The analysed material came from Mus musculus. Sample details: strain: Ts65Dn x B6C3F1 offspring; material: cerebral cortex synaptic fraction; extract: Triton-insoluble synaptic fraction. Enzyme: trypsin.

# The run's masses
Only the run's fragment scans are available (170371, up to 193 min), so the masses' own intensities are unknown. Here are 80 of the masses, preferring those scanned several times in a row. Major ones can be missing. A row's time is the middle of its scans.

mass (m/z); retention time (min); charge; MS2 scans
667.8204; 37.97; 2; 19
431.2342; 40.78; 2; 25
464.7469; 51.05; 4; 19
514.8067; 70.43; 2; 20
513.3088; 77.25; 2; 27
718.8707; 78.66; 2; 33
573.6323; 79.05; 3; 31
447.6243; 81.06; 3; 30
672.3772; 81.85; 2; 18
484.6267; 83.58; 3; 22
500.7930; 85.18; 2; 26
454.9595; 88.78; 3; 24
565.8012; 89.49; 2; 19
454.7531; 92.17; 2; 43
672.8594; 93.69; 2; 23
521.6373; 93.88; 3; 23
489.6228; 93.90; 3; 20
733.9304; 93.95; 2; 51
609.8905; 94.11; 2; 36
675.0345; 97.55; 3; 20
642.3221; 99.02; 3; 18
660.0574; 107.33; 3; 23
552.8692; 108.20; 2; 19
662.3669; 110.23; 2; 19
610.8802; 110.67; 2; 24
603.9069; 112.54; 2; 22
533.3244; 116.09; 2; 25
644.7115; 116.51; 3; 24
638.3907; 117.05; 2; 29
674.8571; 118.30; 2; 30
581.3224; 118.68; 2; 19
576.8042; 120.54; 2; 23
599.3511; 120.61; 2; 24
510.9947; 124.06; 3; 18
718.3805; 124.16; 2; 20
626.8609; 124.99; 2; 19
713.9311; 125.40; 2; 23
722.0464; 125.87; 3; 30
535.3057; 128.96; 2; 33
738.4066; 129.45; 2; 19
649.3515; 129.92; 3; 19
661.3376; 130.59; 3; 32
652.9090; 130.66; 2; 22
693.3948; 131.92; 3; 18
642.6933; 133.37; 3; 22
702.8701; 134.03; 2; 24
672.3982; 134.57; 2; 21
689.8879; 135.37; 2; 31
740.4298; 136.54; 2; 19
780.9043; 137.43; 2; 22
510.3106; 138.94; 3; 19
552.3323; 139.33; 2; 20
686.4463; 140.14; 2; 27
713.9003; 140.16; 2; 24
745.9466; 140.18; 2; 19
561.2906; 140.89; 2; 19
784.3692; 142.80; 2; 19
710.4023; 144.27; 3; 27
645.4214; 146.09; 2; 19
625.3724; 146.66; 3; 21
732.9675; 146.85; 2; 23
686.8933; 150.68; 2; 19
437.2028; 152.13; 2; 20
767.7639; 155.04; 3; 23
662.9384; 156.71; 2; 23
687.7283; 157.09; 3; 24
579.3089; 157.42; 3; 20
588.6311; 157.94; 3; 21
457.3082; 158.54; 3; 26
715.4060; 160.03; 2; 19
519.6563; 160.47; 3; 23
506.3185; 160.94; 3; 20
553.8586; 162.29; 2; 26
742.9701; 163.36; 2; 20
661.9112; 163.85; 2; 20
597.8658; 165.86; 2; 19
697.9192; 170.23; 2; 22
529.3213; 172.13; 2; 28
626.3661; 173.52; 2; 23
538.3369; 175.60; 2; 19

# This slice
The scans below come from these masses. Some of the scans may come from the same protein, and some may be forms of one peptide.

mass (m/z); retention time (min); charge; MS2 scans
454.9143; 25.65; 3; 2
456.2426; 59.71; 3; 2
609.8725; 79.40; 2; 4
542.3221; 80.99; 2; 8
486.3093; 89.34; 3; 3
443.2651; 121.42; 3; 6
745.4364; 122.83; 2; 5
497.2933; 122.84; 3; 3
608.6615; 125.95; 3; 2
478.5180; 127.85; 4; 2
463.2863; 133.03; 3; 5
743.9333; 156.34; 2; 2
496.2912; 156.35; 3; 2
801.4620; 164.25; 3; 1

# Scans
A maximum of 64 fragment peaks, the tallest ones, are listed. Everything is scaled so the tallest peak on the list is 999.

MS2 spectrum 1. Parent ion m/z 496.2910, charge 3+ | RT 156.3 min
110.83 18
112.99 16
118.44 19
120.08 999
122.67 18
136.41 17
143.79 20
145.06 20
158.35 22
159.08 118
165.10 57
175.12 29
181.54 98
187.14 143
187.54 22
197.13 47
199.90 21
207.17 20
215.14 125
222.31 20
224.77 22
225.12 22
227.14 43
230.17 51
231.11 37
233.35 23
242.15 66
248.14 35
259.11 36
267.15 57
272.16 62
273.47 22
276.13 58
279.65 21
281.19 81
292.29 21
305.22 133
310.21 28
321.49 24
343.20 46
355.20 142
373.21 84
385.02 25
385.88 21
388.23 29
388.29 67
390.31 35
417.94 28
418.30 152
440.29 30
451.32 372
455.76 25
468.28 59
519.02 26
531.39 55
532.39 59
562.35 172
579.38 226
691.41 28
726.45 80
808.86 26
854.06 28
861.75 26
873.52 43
Annotation: 120.08 immonium F, 159.08 b2+, 187.14 int LT-CO, 197.13 int LT-H2O, 215.14 int LT, 242.15 int IQ, 248.14 int QF-CO, 272.16 b3+, 276.13 int QF, 305.22 whole tag, 343.20 int TIQ, 355.20 b4-H2O+, 373.21 b4+, 451.32 y1+, 468.28 b5-H2O+, 562.35 y2-NH3+, 579.38 y2+, 691.41 y9-H2O++, 726.45 y3+, 873.52 y4+
Shortlist:
#1 SALTIQFFQK(+304.21), 99%

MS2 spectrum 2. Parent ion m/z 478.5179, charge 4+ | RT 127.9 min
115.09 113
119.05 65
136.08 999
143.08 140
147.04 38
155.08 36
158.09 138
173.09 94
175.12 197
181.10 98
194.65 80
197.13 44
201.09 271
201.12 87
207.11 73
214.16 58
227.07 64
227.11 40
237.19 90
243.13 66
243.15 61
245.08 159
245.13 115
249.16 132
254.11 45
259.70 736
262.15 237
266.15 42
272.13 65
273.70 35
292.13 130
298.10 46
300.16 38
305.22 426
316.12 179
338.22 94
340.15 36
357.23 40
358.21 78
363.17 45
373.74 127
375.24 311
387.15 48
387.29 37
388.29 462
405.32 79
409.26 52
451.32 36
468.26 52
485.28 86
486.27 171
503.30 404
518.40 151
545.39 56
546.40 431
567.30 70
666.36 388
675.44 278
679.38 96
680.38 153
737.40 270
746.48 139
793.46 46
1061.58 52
Annotation: 115.09 int AA-CO, 136.08 immonium Y, 143.08 int AA, 158.09 y1-NH3+, 173.09 int EA-CO, 175.12 y1+, 201.09 int EA, 201.12 int LS, 227.07 int ED-H2O, 243.13 int LE, 243.15 y4-H2O++, 245.08 int ED, 245.13 y2-NH3+, 254.11 int EAA-H2O, 262.15 y2+, 272.13 int EAA, 273.70 b2++, 292.13 int YQ, 298.10 int AED-H2O, 300.16 int DIA, 305.22 whole tag, 316.12 int AED, 338.22 b3++, 357.23 y3-H2O+, 358.21 y3-NH3+, 363.17 int AYQ, 373.74 b4++, 375.24 y3+, 387.15 int AAED, 405.32 a1+, 409.26 b5++, 485.28 y4-H2O+, 486.27 y4-NH3+, 503.30 y4+, 518.40 a2+, 546.40 b2+, 666.36 y5+, 675.44 b3+, 737.40 y6+, 746.48 b4+, 1061.58 b7+
Shortlist:
#1 K(+304.21)LEAAEDIAYQLSR, 95%

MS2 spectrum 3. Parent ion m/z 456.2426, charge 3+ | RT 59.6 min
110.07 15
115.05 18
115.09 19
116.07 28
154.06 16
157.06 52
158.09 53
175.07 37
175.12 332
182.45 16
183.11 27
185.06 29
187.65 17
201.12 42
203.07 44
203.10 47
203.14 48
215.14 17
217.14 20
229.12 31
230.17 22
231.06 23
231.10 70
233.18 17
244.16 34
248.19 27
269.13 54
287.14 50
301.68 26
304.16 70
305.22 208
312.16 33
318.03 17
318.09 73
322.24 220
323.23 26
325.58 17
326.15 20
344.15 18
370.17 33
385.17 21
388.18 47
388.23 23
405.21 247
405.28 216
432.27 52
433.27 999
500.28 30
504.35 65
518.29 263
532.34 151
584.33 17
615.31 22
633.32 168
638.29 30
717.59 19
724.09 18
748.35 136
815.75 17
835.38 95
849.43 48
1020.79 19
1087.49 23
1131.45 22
Annotation: 158.09 y1-NH3+, 175.07 int SD-CO, 175.12 y1+, 185.06 int SD-H2O, 201.12 int DL-CO, 203.07 int SD, 203.10 int TE-CO, 215.14 int LT, 229.12 int DL, 231.06 int DD, 231.10 int TE, 287.14 y2-NH3+, 304.16 y2+, 305.22 whole tag, 312.16 y8+++, 318.09 int SDD, 344.15 int DDL, 388.18 y3-NH3+, 405.21 y3+, 405.28 a1+, 433.27 b1+, 500.28 y4-H2O+, 504.35 a2+, 518.29 y4+, 532.34 b2+, 615.31 y5-H2O+, 633.32 y5+, 748.35 y6+, 835.38 y7+, 849.43 b5+
Shortlist:
#1 (+304.21)-QVSDDLTER, 99%

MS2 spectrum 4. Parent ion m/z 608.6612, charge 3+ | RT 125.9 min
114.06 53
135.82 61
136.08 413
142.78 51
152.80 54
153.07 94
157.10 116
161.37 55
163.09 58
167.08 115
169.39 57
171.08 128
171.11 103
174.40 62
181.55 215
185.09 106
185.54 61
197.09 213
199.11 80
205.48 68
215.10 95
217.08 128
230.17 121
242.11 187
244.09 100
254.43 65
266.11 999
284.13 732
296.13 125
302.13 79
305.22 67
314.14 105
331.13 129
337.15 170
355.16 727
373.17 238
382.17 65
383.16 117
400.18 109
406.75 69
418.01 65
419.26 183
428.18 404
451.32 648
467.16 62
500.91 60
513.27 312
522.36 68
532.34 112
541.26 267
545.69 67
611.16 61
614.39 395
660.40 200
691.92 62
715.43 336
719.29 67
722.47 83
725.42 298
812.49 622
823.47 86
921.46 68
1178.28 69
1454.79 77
Annotation: 114.06 b1+, 136.08 immonium Y, 157.10 int PS-CO, 167.08 int PS-H2O, 171.11 int AV, 185.09 int PS, 197.09 b2-H2O+, 199.11 int PT, 215.10 b2+, 217.08 int SE, 244.09 int EN, 284.13 b3-H2O+, 296.13 int PSE-H2O, 302.13 b3+, 305.22 whole tag, 314.14 int PSE, 331.13 int SEN, 355.16 b4-H2O+, 373.17 b4+, 406.75 y4++, 428.18 int PSEN, 451.32 y1+, 541.26 int PSENL, 614.39 y2+, 715.43 y3+, 812.49 y4+
Shortlist:
#1 (+42.01)-ATSAVPSENLPTYK(+304.21), 99%

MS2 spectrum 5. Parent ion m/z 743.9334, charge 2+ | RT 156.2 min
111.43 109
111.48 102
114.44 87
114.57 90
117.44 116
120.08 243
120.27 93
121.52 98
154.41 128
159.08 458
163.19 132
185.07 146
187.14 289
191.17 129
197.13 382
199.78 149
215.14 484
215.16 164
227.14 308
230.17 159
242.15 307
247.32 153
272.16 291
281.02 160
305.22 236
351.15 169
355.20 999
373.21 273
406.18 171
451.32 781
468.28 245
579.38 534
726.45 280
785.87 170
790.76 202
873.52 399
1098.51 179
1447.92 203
The same neutral mass as scan 1, in a different charge state and at about the same time. The peaks in common include that scan's b2+, b3+, b4+, y1+, y2+, y3+ and y4+.
Annotation: 120.08 immonium F, 159.08 b2+, 187.14 int LT-CO, 197.13 int LT-H2O, 215.14 int LT, 242.15 int IQ, 272.16 b3+, 305.22 whole tag, 355.20 b4-H2O+, 373.21 b4+, 451.32 y1+, 468.28 b5-H2O+, 579.38 y2+, 726.45 y3+, 873.52 y4+
Shortlist:
#1 SALTIQFFQK(+304.21), 99%

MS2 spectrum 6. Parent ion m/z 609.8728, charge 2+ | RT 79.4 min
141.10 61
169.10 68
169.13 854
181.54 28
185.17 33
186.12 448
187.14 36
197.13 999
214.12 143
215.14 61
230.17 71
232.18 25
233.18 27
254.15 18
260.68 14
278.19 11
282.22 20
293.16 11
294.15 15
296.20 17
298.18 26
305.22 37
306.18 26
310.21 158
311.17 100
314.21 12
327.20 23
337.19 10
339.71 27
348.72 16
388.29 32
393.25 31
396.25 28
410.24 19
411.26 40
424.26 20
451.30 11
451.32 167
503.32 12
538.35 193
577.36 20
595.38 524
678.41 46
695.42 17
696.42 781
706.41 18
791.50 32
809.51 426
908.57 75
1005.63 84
Annotation: 169.13 int VP-CO, 186.12 a2+, 187.14 int IT-CO, 197.13 int VP, 214.12 b2+, 215.14 int IT, 293.16 b3-H2O+, 294.15 b3-NH3+, 296.20 int VPV, 305.22 whole tag, 310.21 int PVI, 311.17 b3+, 314.21 int VIT, 339.71 y4-H2O++, 348.72 y4++, 396.25 y5-H2O++, 410.24 b4+, 411.26 int PVIT, 451.32 y1+, 503.32 y7++, 538.35 y2+, 577.36 y3-H2O+, 595.38 y3+, 678.41 y4-H2O+, 696.42 y4+, 791.50 y5-H2O+, 809.51 y5+, 908.57 y6+, 1005.63 y7+
Shortlist:
#1 NVPVITGSK(+304.21), 99%

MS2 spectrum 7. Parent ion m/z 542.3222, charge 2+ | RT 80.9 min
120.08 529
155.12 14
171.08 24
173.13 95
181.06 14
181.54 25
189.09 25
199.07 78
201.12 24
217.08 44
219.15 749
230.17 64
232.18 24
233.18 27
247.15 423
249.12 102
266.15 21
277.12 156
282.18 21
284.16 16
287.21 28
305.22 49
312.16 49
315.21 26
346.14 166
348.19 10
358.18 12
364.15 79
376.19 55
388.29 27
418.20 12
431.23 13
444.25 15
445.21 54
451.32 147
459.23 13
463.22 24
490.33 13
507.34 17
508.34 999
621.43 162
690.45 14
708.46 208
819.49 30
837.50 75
Annotation: 120.08 immonium F, 173.13 int SI-CO, 189.09 int ES-CO, 199.07 int ES-H2O, 201.12 int SI, 217.08 int ES, 219.15 a2+, 247.15 b2+, 249.12 int FE-CO, 277.12 int FE, 305.22 whole tag, 346.14 int FES-H2O, 348.19 a3+, 358.18 b3-H2O+, 364.15 int FES, 376.19 b3+, 445.21 b4-H2O+, 451.32 y1+, 463.22 b4+, 490.33 y2-H2O+, 508.34 y2+, 621.43 y3+, 690.45 y4-H2O+, 708.46 y4+, 819.49 y5-H2O+, 837.50 y5+
Shortlist:
#1 VFESIGK(+304.21), 99%

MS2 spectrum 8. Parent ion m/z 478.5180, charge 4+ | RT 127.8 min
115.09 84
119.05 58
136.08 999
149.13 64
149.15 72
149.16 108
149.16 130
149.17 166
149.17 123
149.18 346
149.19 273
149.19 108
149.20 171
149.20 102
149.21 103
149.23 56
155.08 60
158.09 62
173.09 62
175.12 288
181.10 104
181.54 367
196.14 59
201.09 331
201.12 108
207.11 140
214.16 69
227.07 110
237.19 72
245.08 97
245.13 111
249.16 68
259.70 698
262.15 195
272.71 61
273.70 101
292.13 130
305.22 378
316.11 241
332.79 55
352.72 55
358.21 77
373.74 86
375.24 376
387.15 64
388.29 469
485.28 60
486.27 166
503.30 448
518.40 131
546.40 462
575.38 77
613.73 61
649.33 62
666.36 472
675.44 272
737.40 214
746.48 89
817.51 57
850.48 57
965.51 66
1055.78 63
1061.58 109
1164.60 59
Same precursor as scan 2 and at about the same time. The peaks in common include that scan's b4++, b7+, y1+, y2+, y3+, y4+, y5+ and y6+.
Annotation: 136.08 immonium Y, 158.09 y1-NH3+, 173.09 int EA-CO, 175.12 y1+, 201.09 int EA, 201.12 int LS, 227.07 int ED-H2O, 245.08 int ED, 245.13 y2-NH3+, 262.15 y2+, 273.70 b2++, 292.13 int YQ, 305.22 whole tag, 316.11 int AED, 358.21 y3-NH3+, 373.74 b4++, 375.24 y3+, 387.15 int AAED, 485.28 y4-H2O+, 486.27 y4-NH3+, 503.30 y4+, 518.40 a2+, 546.40 b2+, 649.33 y5-NH3+, 666.36 y5+, 675.44 b3+, 737.40 y6+, 746.48 b4+, 817.51 b5+, 850.48 y7+, 965.51 y8+, 1061.58 b7+
Shortlist:
#1 K(+304.21)LEAAEDIAYQLSR, 95%
#2 (+304.21)-KLEAAEDIAYQLSR, 5%

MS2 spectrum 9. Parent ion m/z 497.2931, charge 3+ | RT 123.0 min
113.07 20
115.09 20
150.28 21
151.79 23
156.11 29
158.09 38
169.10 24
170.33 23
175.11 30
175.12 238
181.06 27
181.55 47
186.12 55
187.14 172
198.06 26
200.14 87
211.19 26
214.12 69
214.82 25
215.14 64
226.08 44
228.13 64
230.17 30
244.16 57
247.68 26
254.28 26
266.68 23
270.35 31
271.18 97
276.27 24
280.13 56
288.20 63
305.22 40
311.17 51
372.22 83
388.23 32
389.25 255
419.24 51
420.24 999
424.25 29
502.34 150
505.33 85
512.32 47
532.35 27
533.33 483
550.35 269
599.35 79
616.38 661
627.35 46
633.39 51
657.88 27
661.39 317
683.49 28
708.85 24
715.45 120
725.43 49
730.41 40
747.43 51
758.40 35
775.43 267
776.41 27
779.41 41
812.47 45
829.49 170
Annotation: 158.09 y1-NH3+, 175.12 y1+, 186.12 y3-H2O++, 187.14 int IT-CO, 200.14 int NI-CO, 214.12 int NV, 215.14 int IT, 228.13 int NI, 271.18 y2-NH3+, 288.20 y2+, 305.22 whole tag, 372.22 y3-NH3+, 389.25 y3+, 420.24 b1+, 502.34 y4+, 505.33 a2+, 533.33 b2+, 599.35 y5-NH3+, 616.38 y5+, 633.39 a3+, 661.39 b3+, 715.45 y6+, 747.43 a4+, 758.40 b4-NH3+, 775.43 b4+, 812.47 y7-NH3+, 829.49 y7+
Shortlist:
#1 (+304.21)-DLQNVNITLR, 99%

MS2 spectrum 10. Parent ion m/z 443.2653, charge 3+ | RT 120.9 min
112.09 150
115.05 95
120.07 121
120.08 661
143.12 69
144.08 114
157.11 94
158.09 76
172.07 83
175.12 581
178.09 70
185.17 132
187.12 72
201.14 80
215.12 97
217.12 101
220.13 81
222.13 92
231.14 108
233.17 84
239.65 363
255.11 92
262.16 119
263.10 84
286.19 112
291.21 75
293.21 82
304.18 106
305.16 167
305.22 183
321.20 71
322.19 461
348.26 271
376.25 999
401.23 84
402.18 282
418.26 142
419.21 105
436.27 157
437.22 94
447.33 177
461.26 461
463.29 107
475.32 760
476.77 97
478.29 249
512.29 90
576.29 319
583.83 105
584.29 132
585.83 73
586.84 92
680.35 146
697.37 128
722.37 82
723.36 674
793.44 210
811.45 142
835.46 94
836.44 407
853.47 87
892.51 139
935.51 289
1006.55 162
Annotation: 112.09 immonium R-NH3, 120.08 immonium F, 157.11 y1-H2O+, 158.09 y1-NH3+, 175.12 y1+, 231.14 y3-NH3++, 239.65 y3++, 263.10 int FD, 304.18 y2-H2O+, 305.16 y2-NH3+, 305.22 whole tag, 322.19 y2+, 348.26 a1+, 376.25 b1+, 419.21 int FDR, 447.33 a2+, 461.26 y3-NH3+, 475.32 b2+, 476.77 y7++, 478.29 y3+, 576.29 y4-NH3+, 722.37 y5-H2O+, 723.36 y5-NH3+, 835.46 y6-H2O+, 836.44 y6-NH3+, 853.47 y6+, 935.51 y7-NH3+
Shortlist:
#1 (+304.21)-AVIFDRFR, 99%

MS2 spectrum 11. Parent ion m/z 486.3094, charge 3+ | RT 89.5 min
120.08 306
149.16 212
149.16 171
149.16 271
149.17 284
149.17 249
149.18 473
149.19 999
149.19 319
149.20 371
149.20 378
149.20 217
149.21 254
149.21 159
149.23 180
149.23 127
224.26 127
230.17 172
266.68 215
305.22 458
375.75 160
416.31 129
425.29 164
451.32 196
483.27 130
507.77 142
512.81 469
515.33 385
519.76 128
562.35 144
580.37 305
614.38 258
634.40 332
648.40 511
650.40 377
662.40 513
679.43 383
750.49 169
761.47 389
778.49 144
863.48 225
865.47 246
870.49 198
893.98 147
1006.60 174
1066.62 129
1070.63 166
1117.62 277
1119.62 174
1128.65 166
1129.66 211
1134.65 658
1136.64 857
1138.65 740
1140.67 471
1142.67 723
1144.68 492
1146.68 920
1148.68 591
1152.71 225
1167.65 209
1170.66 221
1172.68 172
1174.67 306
Annotation: 120.08 immonium F, 266.68 b2++, 305.22 whole tag, 451.32 y1+, 515.33 b2-NH3+, 562.35 y2-H2O+, 580.37 y2+, 662.40 b3-NH3+, 750.49 a4+, 761.47 b4-NH3+, 778.49 b4+, 1006.60 b6+
Shortlist:
#1 (+304.21)-ARFVVEK(+304.21), 95%

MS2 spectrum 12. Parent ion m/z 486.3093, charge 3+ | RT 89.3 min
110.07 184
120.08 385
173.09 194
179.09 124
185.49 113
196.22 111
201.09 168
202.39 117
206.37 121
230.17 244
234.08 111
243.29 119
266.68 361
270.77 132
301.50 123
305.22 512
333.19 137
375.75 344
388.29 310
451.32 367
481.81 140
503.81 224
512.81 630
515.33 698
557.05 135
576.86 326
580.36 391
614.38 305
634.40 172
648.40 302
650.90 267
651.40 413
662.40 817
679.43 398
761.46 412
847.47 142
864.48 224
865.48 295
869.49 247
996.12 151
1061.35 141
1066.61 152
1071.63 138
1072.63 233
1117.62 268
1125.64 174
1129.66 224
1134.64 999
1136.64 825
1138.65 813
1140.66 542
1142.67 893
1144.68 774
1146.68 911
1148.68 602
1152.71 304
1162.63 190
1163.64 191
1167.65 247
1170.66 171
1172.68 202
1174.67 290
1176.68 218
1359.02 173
Same precursor as scan 11 and at about the same time. Shared peaks include scan 11's b2++, y1+ and y2+.
Annotation: 120.08 immonium F, 266.68 b2++, 305.22 whole tag, 451.32 y1+, 503.81 b6++, 515.33 b2-NH3+, 580.36 y2+, 662.40 b3-NH3+, 761.46 b4-NH3+
Shortlist:
#1 (+304.21)-ARFVVEK(+304.21), 95%

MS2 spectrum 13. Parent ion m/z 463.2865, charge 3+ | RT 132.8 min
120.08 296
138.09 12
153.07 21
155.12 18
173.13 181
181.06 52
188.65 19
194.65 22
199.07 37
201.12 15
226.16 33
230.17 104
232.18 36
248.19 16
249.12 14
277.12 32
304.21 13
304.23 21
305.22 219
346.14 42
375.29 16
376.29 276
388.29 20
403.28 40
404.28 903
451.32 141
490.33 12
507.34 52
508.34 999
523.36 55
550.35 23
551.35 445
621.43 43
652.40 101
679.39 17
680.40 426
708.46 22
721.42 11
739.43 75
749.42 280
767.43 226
Compared with scan 7, the neutral mass is about 304.21 Da heavier. Recurring here: that scan's y1+, y2+, y3+ and y4+. Moved by the same mass: that scan's b2+ to 551.35, b3+ to 680.40, b4+ to 767.43.
Annotation: 120.08 immonium F, 173.13 int SI-CO, 201.12 int SI, 226.16 y1++, 249.12 int FE-CO, 277.12 int FE, 305.22 whole tag, 376.29 a1+, 404.28 b1+, 451.32 y1+, 490.33 y2-H2O+, 508.34 y2+, 523.36 a2+, 551.35 b2+, 621.43 y3+, 652.40 a3+, 680.40 b3+, 708.46 y4+, 739.43 a4+, 749.42 b4-H2O+, 767.43 b4+
Shortlist:
#1 (+304.21)-VFESIGK(+304.21), 99%

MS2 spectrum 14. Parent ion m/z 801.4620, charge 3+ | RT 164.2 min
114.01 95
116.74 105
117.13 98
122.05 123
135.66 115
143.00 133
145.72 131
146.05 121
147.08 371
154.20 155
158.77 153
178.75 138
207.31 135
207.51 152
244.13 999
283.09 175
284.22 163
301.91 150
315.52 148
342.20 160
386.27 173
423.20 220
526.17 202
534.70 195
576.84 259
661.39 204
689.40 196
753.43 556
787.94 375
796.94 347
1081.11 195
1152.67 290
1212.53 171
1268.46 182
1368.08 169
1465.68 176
Annotation: 147.08 y1+, 244.13 y2+, 576.84 b7++, 689.40 b10++, 753.43 b11++, 787.94 b12-H2O++, 796.94 b12++, 1152.67 b7+
Shortlist:
#1 (+304.21)-SRNITYLPAGQSVLLQLPQ, 90%

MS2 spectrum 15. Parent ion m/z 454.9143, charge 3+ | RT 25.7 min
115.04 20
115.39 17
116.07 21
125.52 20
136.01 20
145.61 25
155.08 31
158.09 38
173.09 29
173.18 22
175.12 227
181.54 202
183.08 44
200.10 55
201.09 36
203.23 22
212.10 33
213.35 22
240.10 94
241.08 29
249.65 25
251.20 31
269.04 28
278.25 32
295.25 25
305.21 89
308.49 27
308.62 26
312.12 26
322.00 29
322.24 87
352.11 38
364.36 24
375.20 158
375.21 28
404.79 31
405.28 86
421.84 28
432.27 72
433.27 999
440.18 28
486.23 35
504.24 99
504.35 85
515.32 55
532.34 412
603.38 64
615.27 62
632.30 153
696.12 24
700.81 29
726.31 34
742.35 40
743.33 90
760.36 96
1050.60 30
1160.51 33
Annotation: 158.09 y1-NH3+, 173.09 int EA-CO, 175.12 y1+, 183.08 int EA-H2O, 200.10 int AQ, 201.09 int EA, 305.21 whole tag, 375.20 y3+, 405.28 a1+, 433.27 b1+, 486.23 y4-H2O+, 504.24 y4+, 504.35 a2+, 515.32 b2-NH3+, 532.34 b2+, 603.38 b3+, 615.27 y5-NH3+, 632.30 y5+, 742.35 y6-H2O+, 743.33 y6-NH3+, 760.36 y6+
Shortlist:
#1 (+304.21)-QVAQQEAER, 99%

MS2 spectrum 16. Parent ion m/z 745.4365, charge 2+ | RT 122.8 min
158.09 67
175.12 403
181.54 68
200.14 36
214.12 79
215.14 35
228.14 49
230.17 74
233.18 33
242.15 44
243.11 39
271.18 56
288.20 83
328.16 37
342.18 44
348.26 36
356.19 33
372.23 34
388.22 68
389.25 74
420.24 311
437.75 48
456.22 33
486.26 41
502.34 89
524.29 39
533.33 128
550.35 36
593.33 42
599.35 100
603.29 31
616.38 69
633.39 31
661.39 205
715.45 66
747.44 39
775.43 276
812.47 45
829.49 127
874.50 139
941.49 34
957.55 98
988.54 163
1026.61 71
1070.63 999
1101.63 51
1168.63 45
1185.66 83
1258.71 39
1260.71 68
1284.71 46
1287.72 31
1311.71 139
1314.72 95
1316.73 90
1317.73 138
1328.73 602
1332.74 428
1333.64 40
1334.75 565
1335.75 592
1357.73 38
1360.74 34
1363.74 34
Same neutral mass as scan 9, in a different charge state and at about the same time. Recurring here: that scan's b4+, y1+, y2+, y3+, y4+, y5+, y6+ and y7+.
Annotation: 158.09 y1-NH3+, 175.12 y1+, 200.14 int NI-CO, 214.12 int NV, 215.14 int IT, 228.14 int NI, 242.15 int LQ, 243.11 int QN, 271.18 y2-NH3+, 288.20 y2+, 328.16 int NVN, 342.18 int QNV, 356.19 int LQN, 372.23 y3-NH3+, 389.25 y3+, 420.24 b1+, 456.22 int QNVN, 502.34 y4+, 533.33 b2+, 599.35 y5-NH3+, 616.38 y5+, 633.39 a3+, 661.39 b3+, 715.45 y6+, 747.44 a4+, 775.43 b4+, 812.47 y7-NH3+, 829.49 y7+, 874.50 b5+, 957.55 y8+, 988.54 b6+, 1070.63 y9+, 1101.63 b7+, 1185.66 b8-NH3+
Shortlist:
#1 (+304.21)-DLQNVNITLR, 99%

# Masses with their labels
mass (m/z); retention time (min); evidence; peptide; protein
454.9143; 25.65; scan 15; (+304.21)-QVAQQEAER; Phb1
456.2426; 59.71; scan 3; (+304.21)-QVSDDLTER; Phb1
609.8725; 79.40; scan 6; NVPVITGSK(+304.21); Phb1
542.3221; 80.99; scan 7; VFESIGK(+304.21); Phb1
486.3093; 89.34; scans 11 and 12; (+304.21)-ARFVVEK(+304.21); Phb1
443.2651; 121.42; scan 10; (+304.21)-AVIFDRFR; Phb1
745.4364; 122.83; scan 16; (+304.21)-DLQNVNITLR; Phb1
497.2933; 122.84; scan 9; (+304.21)-DLQNVNITLR; Phb1
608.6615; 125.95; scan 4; (+42.01)-ATSAVPSENLPTYK(+304.21); Mras
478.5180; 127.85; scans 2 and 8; K(+304.21)LEAAEDIAYQLSR; Phb1
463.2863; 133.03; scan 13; (+304.21)-VFESIGK(+304.21); Phb1
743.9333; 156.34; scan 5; SALTIQFFQK(+304.21); Mras
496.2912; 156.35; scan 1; SALTIQFFQK(+304.21); Mras
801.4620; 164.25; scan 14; (+304.21)-SRNITYLPAGQSVLLQLPQ; Phb1

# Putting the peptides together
- Scans 1, 4 and 5: 2 peptides of Ras-related protein M-Ras (Mras, O08989). These scans cover residues 2-15 and 27-36 of its 208 residues.
- Scans 2, 3, 6, 7, 8, 9, 10, 11, 12, 13, 14, 15 and 16: 9 peptides of Prohibitin 1 (Phb1, P67778). These scans cover residues 5-11, 36-43, 75-93, 149-157, 187-202 and 240-272 of its 272 residues.